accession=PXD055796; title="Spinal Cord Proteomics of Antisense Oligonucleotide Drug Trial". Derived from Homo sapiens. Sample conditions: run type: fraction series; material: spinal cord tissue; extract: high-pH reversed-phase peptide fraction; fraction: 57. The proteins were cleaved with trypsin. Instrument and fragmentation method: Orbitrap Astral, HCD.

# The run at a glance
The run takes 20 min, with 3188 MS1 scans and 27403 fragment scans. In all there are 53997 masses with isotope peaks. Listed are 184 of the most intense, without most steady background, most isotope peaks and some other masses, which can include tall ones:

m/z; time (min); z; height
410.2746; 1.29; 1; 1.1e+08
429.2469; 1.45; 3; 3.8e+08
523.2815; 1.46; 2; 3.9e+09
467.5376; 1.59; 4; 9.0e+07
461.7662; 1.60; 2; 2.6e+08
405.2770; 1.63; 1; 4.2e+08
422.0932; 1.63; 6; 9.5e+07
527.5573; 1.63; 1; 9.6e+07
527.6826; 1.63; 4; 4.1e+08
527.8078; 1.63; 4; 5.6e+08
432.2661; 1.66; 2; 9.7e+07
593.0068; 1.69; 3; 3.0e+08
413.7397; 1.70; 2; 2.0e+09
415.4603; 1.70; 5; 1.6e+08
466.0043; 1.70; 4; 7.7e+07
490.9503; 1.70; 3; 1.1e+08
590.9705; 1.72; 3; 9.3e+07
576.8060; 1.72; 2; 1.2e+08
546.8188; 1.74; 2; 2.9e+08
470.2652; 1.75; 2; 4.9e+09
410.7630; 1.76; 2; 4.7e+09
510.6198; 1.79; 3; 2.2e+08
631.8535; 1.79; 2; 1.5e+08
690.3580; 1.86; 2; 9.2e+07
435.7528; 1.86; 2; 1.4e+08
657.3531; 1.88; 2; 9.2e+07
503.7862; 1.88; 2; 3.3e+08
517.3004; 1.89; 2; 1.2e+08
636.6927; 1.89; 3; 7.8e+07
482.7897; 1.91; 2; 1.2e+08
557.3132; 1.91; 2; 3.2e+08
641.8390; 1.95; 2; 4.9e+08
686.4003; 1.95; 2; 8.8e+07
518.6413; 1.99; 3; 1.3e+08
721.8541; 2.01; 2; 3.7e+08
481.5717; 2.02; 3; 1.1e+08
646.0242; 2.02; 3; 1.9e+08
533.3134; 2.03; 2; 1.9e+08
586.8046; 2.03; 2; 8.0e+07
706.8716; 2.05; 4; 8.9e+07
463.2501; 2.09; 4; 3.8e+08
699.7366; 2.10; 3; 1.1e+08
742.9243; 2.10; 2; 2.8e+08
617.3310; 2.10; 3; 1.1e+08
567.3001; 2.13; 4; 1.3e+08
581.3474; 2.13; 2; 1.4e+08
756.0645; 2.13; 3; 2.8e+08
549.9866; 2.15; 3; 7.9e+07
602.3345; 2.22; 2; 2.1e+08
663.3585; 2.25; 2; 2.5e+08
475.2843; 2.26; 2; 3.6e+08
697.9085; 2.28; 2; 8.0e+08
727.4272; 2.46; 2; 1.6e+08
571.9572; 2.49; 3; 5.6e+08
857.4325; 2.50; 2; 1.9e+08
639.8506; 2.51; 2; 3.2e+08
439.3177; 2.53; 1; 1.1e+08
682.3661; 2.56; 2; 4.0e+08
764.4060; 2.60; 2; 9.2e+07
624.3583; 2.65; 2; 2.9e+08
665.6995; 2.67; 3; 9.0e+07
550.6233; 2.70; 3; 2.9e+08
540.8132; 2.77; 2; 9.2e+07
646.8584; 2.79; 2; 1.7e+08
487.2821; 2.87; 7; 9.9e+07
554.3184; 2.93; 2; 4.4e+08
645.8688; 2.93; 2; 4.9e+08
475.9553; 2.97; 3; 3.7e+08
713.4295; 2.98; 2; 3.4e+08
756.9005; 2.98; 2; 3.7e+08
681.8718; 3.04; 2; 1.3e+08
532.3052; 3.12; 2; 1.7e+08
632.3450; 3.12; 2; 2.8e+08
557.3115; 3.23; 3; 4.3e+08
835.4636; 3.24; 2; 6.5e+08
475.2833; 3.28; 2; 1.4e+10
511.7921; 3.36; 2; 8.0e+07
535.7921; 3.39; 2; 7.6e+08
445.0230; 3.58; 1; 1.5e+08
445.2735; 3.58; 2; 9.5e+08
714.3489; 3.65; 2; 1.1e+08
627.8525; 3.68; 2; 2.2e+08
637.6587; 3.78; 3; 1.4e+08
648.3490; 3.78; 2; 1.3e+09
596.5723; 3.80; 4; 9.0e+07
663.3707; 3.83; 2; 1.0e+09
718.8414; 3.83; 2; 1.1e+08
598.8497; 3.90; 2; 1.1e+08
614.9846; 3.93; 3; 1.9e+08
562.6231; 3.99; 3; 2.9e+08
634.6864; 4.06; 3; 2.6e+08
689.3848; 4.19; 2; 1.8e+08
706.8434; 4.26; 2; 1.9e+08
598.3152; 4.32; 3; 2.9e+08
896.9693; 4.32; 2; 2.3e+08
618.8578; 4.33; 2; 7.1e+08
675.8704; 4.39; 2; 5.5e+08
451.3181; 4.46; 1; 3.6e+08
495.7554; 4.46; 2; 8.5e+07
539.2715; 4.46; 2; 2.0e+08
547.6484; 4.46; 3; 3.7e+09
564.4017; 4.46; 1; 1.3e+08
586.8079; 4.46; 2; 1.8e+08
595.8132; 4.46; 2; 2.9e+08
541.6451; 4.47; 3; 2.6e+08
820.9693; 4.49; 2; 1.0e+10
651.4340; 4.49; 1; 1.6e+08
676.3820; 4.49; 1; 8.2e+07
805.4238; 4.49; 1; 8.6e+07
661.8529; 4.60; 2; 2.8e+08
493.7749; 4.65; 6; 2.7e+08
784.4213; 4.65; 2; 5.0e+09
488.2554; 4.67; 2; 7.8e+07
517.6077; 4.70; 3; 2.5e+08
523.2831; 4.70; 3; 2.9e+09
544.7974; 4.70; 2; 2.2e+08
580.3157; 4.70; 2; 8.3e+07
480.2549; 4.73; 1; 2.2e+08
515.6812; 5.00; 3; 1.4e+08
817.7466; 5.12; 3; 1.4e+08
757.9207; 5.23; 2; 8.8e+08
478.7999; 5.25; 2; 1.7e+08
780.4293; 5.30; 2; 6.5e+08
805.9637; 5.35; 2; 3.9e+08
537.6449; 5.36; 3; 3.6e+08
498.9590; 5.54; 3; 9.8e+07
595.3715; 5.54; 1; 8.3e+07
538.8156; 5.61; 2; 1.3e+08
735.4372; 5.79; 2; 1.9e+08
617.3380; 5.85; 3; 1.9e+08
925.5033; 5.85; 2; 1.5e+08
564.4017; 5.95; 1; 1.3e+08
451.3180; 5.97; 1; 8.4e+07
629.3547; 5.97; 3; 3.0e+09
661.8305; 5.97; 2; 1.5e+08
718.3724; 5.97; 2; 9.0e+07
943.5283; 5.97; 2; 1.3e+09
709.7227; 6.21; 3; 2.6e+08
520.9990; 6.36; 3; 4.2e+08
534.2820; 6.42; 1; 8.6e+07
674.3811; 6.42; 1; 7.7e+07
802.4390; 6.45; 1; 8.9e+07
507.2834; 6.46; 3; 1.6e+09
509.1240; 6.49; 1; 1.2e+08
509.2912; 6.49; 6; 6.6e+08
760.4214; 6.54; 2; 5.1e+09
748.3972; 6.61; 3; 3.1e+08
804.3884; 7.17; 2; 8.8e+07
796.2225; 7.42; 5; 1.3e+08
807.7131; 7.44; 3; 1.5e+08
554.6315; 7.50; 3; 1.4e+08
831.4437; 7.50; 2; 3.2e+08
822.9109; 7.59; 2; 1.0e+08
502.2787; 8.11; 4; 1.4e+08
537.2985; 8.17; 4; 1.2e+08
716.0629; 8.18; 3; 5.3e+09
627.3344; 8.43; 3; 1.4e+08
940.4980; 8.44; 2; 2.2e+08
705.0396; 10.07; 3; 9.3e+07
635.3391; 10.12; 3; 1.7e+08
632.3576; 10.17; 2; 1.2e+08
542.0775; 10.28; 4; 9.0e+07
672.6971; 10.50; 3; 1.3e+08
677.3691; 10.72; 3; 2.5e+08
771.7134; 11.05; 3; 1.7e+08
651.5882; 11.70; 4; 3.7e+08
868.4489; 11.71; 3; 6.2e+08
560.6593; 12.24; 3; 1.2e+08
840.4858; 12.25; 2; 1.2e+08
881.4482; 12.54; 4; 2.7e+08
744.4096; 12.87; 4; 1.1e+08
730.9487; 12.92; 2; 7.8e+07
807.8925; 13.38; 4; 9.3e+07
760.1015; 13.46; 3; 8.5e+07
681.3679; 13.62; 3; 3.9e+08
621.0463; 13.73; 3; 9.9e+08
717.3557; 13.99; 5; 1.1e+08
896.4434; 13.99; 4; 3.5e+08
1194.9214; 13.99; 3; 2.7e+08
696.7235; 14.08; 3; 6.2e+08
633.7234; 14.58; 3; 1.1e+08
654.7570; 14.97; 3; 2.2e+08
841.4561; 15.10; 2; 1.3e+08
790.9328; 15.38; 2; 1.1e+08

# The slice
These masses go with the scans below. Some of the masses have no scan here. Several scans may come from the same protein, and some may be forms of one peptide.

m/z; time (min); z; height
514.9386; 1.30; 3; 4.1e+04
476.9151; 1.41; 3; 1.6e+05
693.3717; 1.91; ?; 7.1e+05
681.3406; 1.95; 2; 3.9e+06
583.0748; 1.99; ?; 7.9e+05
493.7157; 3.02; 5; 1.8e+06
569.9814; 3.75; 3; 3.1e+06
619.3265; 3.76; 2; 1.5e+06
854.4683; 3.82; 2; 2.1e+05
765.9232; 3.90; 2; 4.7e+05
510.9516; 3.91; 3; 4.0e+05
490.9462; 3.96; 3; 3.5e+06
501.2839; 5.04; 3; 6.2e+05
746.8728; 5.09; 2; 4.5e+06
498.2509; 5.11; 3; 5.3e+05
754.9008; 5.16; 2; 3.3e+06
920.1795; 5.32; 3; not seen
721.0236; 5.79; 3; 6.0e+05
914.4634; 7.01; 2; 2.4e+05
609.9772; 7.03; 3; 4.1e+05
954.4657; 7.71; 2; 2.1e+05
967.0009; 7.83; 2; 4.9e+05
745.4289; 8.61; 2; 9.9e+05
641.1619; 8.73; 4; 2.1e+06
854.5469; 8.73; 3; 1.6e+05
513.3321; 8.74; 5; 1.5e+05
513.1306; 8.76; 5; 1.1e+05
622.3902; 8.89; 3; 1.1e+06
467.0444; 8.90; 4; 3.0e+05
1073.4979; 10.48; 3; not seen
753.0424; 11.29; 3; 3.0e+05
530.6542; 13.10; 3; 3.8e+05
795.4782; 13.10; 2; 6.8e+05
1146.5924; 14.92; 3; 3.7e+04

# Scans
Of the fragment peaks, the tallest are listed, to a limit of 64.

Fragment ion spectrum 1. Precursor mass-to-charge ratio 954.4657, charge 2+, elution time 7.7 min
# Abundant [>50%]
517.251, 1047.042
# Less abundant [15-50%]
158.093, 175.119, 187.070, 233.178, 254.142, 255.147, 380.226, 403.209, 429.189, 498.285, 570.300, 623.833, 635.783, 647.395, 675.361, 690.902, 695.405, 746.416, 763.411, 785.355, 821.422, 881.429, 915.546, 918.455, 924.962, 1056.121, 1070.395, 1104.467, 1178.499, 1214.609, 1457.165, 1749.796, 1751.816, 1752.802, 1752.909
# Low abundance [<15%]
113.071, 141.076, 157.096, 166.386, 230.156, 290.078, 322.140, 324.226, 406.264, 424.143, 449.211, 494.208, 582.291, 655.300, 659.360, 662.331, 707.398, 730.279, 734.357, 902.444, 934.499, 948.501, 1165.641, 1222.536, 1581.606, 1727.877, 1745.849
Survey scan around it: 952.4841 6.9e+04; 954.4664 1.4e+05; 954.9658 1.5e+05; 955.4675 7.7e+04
Matched peaks:
175.119: y1
403.209: y3
517.251: y4
821.422: b4
934.499: b5
158.093: y1-NH3
255.147: y2-NH3
730.279: y6-NH3
Candidate: (+304.21)-NLC(+57.02)EININ(+0.98)DNMPR [35%] or (+304.21)-NLC(+57.02)EIN(+0.98)INDNMPR [10%] or (+304.21)-NLC(+57.02)EININDN(+0.98)MPR [5%]

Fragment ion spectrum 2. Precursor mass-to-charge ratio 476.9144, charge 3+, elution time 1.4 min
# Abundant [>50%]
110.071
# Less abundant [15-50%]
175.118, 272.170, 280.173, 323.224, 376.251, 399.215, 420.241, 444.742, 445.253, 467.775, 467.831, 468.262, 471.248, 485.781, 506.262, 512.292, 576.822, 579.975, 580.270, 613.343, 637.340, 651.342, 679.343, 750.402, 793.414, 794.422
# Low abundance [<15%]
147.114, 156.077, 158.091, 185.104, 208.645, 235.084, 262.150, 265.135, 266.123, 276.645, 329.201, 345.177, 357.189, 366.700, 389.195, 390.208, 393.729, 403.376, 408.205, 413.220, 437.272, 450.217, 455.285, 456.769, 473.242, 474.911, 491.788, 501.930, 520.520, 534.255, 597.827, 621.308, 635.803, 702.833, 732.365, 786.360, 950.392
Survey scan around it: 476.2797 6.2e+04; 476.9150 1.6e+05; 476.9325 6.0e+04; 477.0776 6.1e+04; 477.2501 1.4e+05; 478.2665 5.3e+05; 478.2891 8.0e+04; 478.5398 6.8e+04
Matched peaks:
175.118: y1
262.150: y2
399.215: y3
512.292: y4
613.343: y5
750.402: y6
420.241: b1
580.270: b2
679.343: b3
158.091: y1-NH3
366.700: y6-H2O(2+)
450.217: b5-H2O(2+)
651.342: a3
471.248: parent-NH3(3+)
110.071: imm H
Candidate: (+304.21)-DC(+57.02)VHTLHSR [99%]

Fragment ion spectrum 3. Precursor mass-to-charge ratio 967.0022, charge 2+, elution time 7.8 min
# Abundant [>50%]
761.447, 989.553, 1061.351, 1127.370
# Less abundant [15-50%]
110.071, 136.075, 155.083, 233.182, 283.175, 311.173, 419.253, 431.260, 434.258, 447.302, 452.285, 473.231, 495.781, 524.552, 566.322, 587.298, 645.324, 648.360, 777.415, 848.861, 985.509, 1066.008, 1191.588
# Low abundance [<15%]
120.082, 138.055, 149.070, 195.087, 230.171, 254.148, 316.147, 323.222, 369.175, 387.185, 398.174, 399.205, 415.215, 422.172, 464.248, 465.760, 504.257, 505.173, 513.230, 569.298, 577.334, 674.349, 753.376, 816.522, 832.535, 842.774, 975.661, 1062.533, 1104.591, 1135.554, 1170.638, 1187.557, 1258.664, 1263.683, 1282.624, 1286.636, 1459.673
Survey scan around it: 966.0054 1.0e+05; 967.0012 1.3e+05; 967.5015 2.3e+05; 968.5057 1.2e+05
Matched peaks: no assignments
Candidate: unidentified

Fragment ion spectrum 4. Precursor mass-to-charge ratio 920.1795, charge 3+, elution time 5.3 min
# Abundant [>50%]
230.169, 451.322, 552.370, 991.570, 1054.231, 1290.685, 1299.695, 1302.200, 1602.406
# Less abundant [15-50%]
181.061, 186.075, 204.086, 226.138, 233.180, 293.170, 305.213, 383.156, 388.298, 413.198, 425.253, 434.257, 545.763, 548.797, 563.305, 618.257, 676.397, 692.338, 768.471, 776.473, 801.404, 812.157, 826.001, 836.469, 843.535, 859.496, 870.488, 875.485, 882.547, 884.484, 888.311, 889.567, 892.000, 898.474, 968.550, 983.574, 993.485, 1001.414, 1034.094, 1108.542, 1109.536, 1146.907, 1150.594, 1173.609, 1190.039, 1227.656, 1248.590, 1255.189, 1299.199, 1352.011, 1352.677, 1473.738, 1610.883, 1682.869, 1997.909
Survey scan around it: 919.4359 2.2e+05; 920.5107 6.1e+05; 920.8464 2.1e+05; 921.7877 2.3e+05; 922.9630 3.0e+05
Matched peaks:
451.322: y1
552.370: y2
991.570: y6
776.473: y9(2+)
826.001: y10(2+)
983.574: y13(2+)
1034.094: y14(2+)
434.257: b1
563.305: b2
692.338: b3
1108.542: b7
884.484: b11(2+)
875.485: b11-H2O(2+)
305.213: whole tag
Candidate: (+304.21)-EEETSIDVAGK(+304.21)PNEVTK(+304.21) [99%]

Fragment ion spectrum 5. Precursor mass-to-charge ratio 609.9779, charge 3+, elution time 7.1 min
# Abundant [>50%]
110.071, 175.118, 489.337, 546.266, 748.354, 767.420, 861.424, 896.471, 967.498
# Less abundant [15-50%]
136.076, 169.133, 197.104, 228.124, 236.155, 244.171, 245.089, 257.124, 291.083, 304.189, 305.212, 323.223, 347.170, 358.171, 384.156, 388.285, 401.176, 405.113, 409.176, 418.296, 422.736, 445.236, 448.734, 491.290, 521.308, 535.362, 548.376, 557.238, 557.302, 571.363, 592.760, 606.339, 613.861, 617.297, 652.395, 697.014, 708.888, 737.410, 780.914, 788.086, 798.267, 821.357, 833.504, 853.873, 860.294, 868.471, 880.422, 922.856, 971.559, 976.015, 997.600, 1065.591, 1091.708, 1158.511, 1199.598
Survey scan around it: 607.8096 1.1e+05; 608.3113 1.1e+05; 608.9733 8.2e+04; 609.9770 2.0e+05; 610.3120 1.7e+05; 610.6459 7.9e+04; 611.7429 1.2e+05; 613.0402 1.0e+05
Matched peaks:
175.118: y1
546.266: y4
617.297: y5
748.354: y6
861.424: y7
418.296: b1
489.337: b2
652.395: b3
767.420: b4
896.471: b5
967.498: b6
401.176: y3-NH3
1158.511: y10-H2O
868.471: a5
136.076: imm Y
305.212: whole tag
Candidate: (+304.21)-LAYDEAIMAQQDR [99%]

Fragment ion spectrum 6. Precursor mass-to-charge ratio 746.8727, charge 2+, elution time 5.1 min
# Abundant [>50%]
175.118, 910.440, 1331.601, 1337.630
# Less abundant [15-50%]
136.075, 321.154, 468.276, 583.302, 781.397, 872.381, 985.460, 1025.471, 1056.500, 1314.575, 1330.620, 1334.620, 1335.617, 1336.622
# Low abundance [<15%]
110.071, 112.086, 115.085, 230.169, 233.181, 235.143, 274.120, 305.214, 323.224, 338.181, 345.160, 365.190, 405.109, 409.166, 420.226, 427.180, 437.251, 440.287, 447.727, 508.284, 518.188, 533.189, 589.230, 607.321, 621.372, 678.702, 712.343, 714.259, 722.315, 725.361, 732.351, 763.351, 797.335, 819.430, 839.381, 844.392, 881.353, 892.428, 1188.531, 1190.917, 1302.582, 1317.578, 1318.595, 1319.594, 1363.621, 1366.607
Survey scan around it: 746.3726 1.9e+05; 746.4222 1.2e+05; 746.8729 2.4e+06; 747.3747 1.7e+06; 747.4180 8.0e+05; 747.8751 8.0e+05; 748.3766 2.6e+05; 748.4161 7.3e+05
Matched peaks:
175.118: y1
338.181: y2
437.251: y3
508.284: y4
621.372: y5
781.397: y6
910.440: y7
1025.471: y8
468.276: b1
583.302: b2
712.343: b3
872.381: b4
985.460: b5
1056.500: b6
321.154: y2-NH3
420.226: y3-NH3
892.428: y7-H2O
440.287: a1
274.120: internal C(+57.02)L
345.160: internal C(+57.02)LA
405.109: internal DEC(+57.02)
518.188: internal DEC(+57.02)L
112.086: imm R-NH3
136.075: imm Y
305.214: whole tag
Candidate: (+304.21)-YDEC(+57.02)LAVYR [99%]

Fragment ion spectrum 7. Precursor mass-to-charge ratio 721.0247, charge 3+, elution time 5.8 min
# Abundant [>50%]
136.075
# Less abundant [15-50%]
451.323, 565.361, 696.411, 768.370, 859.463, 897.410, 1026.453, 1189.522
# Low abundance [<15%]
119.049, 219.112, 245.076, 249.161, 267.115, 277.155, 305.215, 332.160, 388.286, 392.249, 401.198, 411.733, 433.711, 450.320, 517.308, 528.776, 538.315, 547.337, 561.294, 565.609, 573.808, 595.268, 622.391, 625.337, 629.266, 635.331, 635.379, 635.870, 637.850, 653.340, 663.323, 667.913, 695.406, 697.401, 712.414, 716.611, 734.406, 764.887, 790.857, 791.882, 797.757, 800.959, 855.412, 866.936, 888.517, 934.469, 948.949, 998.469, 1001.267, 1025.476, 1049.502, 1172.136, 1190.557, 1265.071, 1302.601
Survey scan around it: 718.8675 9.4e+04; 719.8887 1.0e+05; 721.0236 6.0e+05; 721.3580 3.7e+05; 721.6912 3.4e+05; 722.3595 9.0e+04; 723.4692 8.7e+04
Matched peaks:
451.323: y1
565.361: y2
696.411: y3
859.463: y4
392.249: b1
653.340: b4
768.370: b5
897.410: b6
1026.453: b7
1189.522: b8
1302.601: b9
635.331: b4-H2O
538.315: a3
245.076: internal DE
249.161: internal YI-CO
277.155: internal YI
136.075: imm Y
305.215: whole tag
Candidate: (+304.21)-SSSSDEEYIYMNK(+304.21) [99%]

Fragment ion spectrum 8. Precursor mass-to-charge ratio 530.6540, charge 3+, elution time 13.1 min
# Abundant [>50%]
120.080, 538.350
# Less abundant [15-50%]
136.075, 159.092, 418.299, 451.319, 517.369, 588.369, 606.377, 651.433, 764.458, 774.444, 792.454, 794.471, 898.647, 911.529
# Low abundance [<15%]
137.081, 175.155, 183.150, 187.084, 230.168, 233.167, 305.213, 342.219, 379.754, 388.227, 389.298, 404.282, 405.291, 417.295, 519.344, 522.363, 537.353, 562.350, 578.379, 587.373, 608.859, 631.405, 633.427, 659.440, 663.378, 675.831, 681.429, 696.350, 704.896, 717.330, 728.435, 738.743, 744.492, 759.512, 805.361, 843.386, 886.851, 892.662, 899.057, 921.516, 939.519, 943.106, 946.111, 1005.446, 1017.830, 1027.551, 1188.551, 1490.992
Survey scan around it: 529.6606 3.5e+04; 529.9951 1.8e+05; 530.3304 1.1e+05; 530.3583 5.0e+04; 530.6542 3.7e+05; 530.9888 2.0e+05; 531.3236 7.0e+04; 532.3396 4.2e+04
Matched peaks:
451.319: y1
538.350: y2
651.433: y3
418.299: b1
519.344: b2
606.377: b3
792.454: b4
939.519: b5
633.427: y3-H2O
588.369: b3-H2O
774.444: b4-H2O
921.516: b5-H2O
578.379: a3
764.458: a4
911.529: a5
120.080: imm F
159.092: imm W
305.213: whole tag
Candidate: (+304.21)-ITSWFLSK(+304.21) [99%]

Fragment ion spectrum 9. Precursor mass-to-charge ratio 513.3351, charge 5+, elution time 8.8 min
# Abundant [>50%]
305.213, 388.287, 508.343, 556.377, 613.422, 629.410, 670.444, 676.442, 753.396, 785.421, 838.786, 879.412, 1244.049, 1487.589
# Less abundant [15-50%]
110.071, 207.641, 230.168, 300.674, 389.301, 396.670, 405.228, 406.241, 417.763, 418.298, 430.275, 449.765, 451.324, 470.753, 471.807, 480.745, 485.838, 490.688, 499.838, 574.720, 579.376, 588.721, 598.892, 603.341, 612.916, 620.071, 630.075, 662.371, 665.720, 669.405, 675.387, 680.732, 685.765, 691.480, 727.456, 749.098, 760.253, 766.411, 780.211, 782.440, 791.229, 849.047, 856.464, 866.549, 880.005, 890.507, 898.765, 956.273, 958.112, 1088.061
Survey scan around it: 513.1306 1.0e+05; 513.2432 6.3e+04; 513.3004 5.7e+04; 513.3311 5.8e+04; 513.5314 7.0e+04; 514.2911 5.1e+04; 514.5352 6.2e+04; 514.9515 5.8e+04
Matched peaks:
451.324: y1
508.343: y2
579.376: y3
676.442: y4
669.405: y7(2+)
418.298: b1
499.838: b6(2+)
556.377: b7(2+)
612.916: b8(2+)
727.456: b10(2+)
629.410: b11(3+)
305.213: whole tag
613.422: b8(2+)+i
Candidate: (+304.21)-ITRPLLLLNDK(+304.21)PAGK(+304.21) as its M+1 isotope [90%]

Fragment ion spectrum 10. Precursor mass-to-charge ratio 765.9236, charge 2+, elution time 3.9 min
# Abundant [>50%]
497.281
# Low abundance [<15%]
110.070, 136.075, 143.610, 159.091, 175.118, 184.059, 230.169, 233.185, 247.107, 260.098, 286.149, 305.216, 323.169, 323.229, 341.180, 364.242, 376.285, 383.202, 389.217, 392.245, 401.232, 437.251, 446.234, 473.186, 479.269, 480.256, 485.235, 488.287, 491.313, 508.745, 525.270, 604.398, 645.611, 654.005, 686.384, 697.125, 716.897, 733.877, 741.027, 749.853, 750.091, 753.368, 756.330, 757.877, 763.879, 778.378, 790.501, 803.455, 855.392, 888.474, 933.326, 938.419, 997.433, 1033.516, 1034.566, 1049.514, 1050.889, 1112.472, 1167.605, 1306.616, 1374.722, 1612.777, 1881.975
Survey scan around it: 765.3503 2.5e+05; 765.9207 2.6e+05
Matched peaks:
175.118: y1
497.281: y4
392.245: b1
491.313: b2
604.398: b3
790.501: b5
1034.566: b7
286.149: y2-NH3
383.202: y3-NH3
479.269: y4-H2O
480.256: y4-NH3
323.169: internal PPQ
305.216: whole tag
Candidate: (+304.21)-SVISVEDPPQR [99%]

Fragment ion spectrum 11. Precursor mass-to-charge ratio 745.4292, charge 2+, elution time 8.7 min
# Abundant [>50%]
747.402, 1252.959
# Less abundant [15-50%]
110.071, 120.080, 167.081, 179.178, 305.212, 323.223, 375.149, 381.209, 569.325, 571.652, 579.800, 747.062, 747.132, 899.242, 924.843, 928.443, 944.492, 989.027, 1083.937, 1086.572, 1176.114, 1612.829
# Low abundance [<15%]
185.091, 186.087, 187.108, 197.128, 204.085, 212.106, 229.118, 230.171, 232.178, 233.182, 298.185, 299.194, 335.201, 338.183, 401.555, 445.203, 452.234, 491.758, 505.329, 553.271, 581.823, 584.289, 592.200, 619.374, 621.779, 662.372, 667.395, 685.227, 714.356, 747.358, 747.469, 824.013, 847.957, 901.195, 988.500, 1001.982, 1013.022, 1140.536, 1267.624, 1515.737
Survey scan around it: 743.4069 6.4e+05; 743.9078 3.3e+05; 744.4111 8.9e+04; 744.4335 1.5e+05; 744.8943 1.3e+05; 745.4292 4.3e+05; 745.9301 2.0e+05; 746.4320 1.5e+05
Matched peaks: no assignments
Candidate: no reliable match

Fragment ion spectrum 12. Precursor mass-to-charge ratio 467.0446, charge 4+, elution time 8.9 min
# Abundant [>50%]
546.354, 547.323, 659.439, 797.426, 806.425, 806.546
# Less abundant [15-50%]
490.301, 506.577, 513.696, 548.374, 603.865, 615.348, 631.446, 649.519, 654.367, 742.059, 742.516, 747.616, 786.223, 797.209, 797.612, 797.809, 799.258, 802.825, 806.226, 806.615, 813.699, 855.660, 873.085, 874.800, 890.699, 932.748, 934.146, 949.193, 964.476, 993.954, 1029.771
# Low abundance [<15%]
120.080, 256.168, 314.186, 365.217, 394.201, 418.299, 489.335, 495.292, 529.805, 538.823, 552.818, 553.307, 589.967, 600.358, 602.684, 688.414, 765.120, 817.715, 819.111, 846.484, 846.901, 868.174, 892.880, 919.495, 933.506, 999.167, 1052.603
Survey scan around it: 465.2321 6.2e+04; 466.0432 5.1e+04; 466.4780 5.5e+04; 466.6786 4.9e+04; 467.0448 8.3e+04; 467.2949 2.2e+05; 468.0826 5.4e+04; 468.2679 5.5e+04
Matched peaks:
548.374: y2
490.301: y5(2+)
547.323: y6(2+)
365.217: y6(3+)
603.865: y7(2+)
418.299: b1
489.335: b2
546.354: b3
659.439: b4
631.446: a4
120.080: imm F
Candidate: (+304.21)-LAGIINFQRPK(+304.21) [99%]

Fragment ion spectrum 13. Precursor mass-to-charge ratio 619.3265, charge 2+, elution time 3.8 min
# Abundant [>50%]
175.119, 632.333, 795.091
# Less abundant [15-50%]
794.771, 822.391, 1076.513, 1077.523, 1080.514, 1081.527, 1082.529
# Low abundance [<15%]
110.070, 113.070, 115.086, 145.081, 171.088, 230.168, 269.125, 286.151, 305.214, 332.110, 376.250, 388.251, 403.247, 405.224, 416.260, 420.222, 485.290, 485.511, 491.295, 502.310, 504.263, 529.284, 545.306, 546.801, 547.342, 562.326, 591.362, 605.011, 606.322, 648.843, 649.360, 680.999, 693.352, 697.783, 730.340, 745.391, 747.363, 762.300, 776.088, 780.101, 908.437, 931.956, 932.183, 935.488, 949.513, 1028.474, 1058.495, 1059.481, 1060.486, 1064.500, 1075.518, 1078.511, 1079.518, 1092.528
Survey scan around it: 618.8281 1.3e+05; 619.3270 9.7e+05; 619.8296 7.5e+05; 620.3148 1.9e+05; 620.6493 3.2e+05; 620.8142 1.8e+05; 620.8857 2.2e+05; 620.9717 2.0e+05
Matched peaks:
175.119: y1
416.260: y3
545.306: y4
632.333: y5
747.363: y6
491.295: b1
606.322: b2
693.352: b3
822.391: b4
935.488: b5
286.151: y2-NH3
730.340: y6-NH3
332.110: internal DSE
305.214: whole tag
Candidate: (+304.21)-WDSELQR [99%]

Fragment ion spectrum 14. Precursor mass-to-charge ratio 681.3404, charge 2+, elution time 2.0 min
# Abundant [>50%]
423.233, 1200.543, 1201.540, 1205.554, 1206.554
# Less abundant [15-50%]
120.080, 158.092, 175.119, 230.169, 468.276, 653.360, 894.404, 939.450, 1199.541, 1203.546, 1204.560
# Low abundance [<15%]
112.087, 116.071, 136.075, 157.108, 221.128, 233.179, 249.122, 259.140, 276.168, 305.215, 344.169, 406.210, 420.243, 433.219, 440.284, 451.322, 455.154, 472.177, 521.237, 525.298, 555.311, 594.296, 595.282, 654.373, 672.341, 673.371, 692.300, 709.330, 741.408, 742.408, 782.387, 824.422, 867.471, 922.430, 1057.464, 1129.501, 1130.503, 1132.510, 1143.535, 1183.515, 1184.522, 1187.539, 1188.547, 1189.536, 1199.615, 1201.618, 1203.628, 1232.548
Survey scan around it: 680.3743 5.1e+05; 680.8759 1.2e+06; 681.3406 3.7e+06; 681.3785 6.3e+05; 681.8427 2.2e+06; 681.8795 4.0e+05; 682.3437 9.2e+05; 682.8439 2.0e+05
Matched peaks:
175.119: y1
276.168: y2
423.233: y3
595.282: y5
709.330: y6
894.404: y8
468.276: b1
525.298: b2
653.360: b3
824.422: b5
939.450: b6
157.108: y1-H2O
158.092: y1-NH3
259.140: y2-NH3
406.210: y3-NH3
521.237: y4-NH3
692.300: y6-NH3
922.430: b6-NH3
440.284: a1
672.341: parent-H2O(2+)
112.087: imm R-NH3
120.080: imm F
136.075: imm Y
305.215: whole tag
Candidate: (+304.21)-YGQNGDFTR [99%]

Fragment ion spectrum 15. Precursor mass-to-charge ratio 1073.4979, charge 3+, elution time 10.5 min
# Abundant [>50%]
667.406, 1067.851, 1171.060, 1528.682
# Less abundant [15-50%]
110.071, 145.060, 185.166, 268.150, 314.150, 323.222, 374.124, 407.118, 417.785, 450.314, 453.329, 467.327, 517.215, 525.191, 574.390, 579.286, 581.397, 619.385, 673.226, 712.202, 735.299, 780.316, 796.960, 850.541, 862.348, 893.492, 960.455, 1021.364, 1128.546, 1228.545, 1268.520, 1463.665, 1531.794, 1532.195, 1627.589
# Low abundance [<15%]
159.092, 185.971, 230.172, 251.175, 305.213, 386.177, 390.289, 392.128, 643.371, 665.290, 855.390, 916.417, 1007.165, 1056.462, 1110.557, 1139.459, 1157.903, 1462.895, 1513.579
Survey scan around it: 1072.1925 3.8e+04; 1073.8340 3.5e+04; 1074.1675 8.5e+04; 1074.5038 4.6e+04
Matched peaks:
665.290: y5
780.316: y6
1139.459: y9
1268.520: y10
1627.589: y13
417.785: b2(2+)
467.327: b3(2+)
667.406: b6(2+)
386.177: y3-NH3
517.215: y4-NH3
862.348: y7-NH3
159.092: imm W
305.213: whole tag
Candidate: (+304.21)-K(+304.21)PVWVDEEDEDEEMVDMMNNR [90%]

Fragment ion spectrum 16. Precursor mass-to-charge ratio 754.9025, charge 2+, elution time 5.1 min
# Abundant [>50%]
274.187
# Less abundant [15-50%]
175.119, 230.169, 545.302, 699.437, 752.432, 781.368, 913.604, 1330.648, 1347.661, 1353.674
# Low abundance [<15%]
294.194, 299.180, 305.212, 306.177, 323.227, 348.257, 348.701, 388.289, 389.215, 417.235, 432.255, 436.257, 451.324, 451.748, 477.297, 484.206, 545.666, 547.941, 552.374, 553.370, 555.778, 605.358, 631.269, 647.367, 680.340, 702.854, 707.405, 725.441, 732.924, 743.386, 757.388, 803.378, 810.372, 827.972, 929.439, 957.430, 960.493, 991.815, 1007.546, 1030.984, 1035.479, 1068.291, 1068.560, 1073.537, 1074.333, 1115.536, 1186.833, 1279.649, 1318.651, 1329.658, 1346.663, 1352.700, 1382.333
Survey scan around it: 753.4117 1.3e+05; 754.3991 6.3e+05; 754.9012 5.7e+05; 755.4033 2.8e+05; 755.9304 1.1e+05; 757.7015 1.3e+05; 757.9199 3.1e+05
Matched peaks:
175.119: y1
274.187: y2
389.215: y3
545.302: y5
757.388: y7
477.297: b2
605.358: b3
752.432: b4
1115.536: y10-H2O
348.257: a1
484.206: internal PDGVD
305.212: whole tag
Candidate: (+304.21)-ATQFPDGVDVR [99%]

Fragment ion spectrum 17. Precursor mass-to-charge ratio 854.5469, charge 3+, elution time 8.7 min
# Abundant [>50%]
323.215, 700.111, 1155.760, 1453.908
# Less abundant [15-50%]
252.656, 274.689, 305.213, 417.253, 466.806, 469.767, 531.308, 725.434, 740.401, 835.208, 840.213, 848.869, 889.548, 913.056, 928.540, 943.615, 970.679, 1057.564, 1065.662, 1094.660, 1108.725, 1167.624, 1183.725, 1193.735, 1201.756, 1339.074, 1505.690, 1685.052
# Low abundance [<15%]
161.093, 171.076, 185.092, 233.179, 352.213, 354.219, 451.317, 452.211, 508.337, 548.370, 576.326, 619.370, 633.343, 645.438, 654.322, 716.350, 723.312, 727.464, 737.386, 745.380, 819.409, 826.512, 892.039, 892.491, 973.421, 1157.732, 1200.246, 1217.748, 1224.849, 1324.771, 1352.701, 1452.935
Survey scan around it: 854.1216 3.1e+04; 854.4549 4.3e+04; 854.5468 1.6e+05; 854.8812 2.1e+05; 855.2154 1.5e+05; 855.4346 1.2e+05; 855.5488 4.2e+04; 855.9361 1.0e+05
Matched peaks:
451.317: y1
508.337: y2
1108.725: y5
1224.849: b8
1453.908: b10
727.464: b10(2+)
943.615: b11(2+)
848.869: parent-NH3(3+)
305.213: whole tag
Candidate: (+304.21)-ITRPLLLLNDK(+304.21)PAGK(+304.21) [90%]

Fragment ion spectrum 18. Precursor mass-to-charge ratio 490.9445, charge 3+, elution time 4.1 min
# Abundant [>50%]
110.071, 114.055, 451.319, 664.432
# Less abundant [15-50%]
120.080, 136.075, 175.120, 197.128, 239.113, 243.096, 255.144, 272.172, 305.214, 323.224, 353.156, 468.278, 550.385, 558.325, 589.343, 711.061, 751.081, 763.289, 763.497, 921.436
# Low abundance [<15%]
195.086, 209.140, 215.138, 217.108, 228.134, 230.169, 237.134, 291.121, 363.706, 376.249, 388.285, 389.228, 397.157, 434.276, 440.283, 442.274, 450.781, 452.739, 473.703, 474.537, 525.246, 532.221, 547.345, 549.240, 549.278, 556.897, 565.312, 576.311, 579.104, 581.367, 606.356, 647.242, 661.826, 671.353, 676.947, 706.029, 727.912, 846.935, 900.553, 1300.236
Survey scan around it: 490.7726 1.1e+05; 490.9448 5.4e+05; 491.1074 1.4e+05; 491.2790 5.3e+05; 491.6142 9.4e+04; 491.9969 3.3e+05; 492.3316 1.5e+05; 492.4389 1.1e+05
Matched peaks:
451.319: y1
550.385: y2
664.432: y3
763.497: y4
900.553: y5
450.781: y5(2+)
558.325: y7(2+)
114.055: b1
243.096: b2
921.436: b8
442.274: y5-NH3(2+)
606.356: y8-NH3(2+)
209.140: internal HV-CO
228.134: internal LN
237.134: internal HV
239.113: internal TH
353.156: internal NTH
110.071: imm H
305.214: whole tag
Candidate: (+42.01)-AELNTHVNVK(+304.21) [99%]

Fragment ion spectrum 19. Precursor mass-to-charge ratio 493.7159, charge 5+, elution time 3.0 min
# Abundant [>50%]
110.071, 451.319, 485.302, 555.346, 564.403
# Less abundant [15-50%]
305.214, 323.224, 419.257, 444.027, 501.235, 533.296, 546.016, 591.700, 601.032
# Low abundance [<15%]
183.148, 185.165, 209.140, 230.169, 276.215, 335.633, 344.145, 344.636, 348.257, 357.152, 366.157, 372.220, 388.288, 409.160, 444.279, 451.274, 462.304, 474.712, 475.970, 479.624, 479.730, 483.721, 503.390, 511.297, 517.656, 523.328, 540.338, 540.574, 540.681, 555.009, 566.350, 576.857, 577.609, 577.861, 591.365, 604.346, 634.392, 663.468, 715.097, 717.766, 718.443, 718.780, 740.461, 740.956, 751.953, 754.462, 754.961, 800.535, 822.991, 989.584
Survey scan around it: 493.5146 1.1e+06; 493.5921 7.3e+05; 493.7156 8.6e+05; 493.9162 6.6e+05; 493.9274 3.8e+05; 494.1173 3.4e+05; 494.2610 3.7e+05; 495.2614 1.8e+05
Matched peaks:
451.319: y1
564.403: y2
800.535: y4
444.279: y5(2+)
419.257: b1
634.392: b12(3+)
110.071: imm H
305.214: whole tag
Candidate: (+304.21)-NTRK(+304.21)VAVSLSVHIK(+304.21) [45%]

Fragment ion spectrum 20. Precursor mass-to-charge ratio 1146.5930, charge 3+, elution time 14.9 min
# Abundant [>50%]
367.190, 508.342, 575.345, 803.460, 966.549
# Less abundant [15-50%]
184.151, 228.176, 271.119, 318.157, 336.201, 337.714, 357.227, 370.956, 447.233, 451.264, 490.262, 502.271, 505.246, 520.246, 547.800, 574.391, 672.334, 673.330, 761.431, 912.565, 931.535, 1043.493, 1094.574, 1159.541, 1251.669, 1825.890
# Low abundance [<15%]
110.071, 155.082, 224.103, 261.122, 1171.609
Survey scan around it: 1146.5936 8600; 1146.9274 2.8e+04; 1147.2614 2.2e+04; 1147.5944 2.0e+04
Matched peaks:
508.342: y2
336.201: y3(2+)
931.535: y5
1094.574: y6
547.800: y6(2+)
575.345: b3
803.460: b5
1825.890: b15-NH3
Candidate: (+304.21)-VGNVEYFGLGNSPGFPLQYYPYYGK(+304.21) [90%]

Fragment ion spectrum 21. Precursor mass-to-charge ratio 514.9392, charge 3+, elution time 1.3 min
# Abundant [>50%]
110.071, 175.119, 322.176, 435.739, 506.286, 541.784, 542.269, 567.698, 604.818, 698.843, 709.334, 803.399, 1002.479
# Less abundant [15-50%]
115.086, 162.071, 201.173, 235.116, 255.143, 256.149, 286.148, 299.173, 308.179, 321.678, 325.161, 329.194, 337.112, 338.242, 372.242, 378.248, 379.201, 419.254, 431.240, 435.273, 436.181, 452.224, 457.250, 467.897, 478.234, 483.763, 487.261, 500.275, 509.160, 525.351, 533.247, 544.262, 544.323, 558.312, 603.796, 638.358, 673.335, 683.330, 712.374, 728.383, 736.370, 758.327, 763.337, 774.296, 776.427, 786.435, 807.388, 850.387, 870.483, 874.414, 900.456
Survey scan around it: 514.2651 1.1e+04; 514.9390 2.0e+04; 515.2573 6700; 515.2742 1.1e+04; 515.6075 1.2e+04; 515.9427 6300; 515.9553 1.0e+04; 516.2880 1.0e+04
Matched peaks:
175.119: y1
431.240: y3
673.335: y5
786.435: y6
900.456: y7
419.254: b1
506.286: b2
322.176: b3(2+)
379.201: b4(2+)
870.483: b5
435.739: b5(2+)
286.148: y2-NH3
542.269: y4-NH3
483.763: b6-H2O(2+)
452.224: internal SHNL
110.071: imm H
Candidate: (+304.21)-NSHNLNQQQR [99%]

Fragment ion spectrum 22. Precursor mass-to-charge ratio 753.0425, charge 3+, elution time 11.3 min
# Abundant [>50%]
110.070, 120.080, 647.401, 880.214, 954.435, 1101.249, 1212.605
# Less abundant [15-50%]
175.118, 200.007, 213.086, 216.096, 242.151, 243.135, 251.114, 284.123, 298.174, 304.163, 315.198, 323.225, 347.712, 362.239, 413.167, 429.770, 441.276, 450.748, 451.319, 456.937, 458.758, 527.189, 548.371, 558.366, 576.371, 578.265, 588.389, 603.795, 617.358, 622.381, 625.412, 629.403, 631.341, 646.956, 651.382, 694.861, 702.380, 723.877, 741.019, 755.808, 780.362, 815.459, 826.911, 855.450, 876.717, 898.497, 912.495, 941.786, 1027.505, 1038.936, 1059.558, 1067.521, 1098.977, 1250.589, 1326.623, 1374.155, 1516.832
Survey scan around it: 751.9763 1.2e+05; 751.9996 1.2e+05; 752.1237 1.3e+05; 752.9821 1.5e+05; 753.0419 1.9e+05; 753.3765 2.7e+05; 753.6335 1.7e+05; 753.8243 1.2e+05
Matched peaks:
175.118: y1
304.163: y2
954.435: y7
1067.521: y8
362.239: b1
576.371: b3
647.401: b4
1059.558: b8
558.366: b3-H2O
629.403: b4-H2O
912.495: b7-H2O
548.371: a3
284.123: internal APD
413.167: internal PDAE
Candidate: (+304.21)-GLTAPDAEMLYMQEVER [99%]

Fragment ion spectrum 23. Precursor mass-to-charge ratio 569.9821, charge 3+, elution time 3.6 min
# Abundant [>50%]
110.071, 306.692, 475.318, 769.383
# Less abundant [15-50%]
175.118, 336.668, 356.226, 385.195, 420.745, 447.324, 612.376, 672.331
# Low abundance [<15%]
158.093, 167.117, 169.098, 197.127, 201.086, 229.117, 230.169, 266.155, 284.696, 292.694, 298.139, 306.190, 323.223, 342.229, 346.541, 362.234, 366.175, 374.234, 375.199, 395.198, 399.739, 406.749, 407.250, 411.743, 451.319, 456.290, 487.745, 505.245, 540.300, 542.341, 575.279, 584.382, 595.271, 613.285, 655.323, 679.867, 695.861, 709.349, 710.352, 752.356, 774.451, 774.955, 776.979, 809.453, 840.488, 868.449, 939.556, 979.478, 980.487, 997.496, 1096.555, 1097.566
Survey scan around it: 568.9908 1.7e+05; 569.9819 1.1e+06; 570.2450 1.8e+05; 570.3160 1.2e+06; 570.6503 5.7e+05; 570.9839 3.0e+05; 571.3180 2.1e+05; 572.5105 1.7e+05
Matched peaks:
175.118: y1
375.199: y3
575.279: y5
672.331: y6
336.668: y6(2+)
769.383: y7
385.195: y7(2+)
868.449: y8
997.496: y9
1096.555: y10
362.234: b1
475.318: b2
612.376: b3
306.692: b3(2+)
356.226: b4(2+)
840.488: b5
420.745: b5(2+)
939.556: b6
158.093: y1-NH3
752.356: y7-NH3
979.478: y9-H2O
411.743: b5-H2O(2+)
447.324: a2
584.382: a3
169.098: internal PA
197.127: internal VP
201.086: internal AE
229.117: internal VE
298.139: internal PAE
366.175: internal HVE
595.271: internal PPAEAE
110.071: imm H
Candidate: (+304.21)-GIHVEVPPAEAER [99%]

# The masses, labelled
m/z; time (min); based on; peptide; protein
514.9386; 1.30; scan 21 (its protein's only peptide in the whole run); (+304.21)-NSHNLNQQQR; VPS8 (rests on one peptide)
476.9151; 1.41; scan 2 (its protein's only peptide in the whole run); (+304.21)-DC(+57.02)VHTLHSR; XPC (rests on one peptide)
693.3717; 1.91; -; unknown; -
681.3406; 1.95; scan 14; (+304.21)-YGQNGDFTR; SRP72
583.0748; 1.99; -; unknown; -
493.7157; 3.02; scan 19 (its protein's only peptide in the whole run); (+304.21)-NTRK(+304.21)VAVSLSVHIK(+304.21) (only a guess); LIPI, if the peptide is right (rests on one peptide)
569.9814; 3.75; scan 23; (+304.21)-GIHVEVPPAEAER; ETFB
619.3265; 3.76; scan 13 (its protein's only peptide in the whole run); (+304.21)-WDSELQR; PIGT (rests on one peptide)
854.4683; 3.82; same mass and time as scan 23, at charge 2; (+304.21)-GIHVEVPPAEAER; ETFB
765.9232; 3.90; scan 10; (+304.21)-SVISVEDPPQR; ETFB
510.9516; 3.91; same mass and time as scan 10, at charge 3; (+304.21)-SVISVEDPPQR; ETFB
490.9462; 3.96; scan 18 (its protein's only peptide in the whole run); (+42.01)-AELNTHVNVK(+304.21); SPATS2L (rests on one peptide)
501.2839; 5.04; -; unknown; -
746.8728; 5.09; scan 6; (+304.21)-YDEC(+57.02)LAVYR; SRP72
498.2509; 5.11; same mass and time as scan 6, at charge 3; (+304.21)-YDEC(+57.02)LAVYR; SRP72
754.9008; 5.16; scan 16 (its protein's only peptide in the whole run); (+304.21)-ATQFPDGVDVR; PLA2G15 (rests on one peptide)
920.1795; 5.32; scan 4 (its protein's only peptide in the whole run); (+304.21)-EEETSIDVAGK(+304.21)PNEVTK(+304.21); SLC16A1 (rests on one peptide)
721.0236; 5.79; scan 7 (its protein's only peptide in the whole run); (+304.21)-SSSSDEEYIYMNK(+304.21); AFAP1L2 (rests on one peptide)
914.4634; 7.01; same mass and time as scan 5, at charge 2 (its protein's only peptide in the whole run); (+304.21)-LAYDEAIMAQQDR; OTUB1 (rests on one peptide)
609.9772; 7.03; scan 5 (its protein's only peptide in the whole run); (+304.21)-LAYDEAIMAQQDR; OTUB1 (rests on one peptide)
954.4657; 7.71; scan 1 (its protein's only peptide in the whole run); (+304.21)-NLC(+57.02)EININ(+0.98)DNMPR (only a guess); WDR91, if the peptide is right (rests on one peptide)
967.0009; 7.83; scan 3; unknown; -
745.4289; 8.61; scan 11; unknown; -
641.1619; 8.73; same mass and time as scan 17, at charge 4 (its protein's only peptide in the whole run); (+304.21)-ITRPLLLLNDK(+304.21)PAGK(+304.21); CPNE2 (rests on one peptide)
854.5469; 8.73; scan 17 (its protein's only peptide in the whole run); (+304.21)-ITRPLLLLNDK(+304.21)PAGK(+304.21); CPNE2 (rests on one peptide)
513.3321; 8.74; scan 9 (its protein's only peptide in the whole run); (+304.21)-ITRPLLLLNDK(+304.21)PAGK(+304.21) as its M+1 isotope; CPNE2 (rests on one peptide)
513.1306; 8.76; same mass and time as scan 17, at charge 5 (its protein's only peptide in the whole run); (+304.21)-ITRPLLLLNDK(+304.21)PAGK(+304.21); CPNE2 (rests on one peptide)
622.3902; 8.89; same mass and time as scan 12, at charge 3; (+304.21)-LAGIINFQRPK(+304.21); PSMD12
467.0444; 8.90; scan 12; (+304.21)-LAGIINFQRPK(+304.21); PSMD12
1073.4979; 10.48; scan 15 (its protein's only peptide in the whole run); (+304.21)-K(+304.21)PVWVDEEDEDEEMVDMMNNR; UTP18 (rests on one peptide)
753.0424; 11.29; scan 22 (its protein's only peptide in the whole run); (+304.21)-GLTAPDAEMLYMQEVER; PTPN21 (rests on one peptide)
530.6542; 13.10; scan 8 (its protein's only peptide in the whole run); (+304.21)-ITSWFLSK(+304.21); INPP5D (rests on one peptide)
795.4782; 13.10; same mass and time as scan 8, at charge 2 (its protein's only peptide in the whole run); (+304.21)-ITSWFLSK(+304.21); INPP5D (rests on one peptide)
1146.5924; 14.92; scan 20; (+304.21)-VGNVEYFGLGNSPGFPLQYYPYYGK(+304.21); ATP1B1

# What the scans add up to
- Scans 6 and 14: 2 peptides of Signal recognition particle subunit SRP72 (SRP72, O76094). These scans cover residues 21-29 and 125-133 of its 671 residues.
- Scans 10 and 23: 2 peptides of Electron transfer flavoprotein subunit beta (ETFB, P38117). These scans cover residues 86-98 and 223-233 of its 255 residues.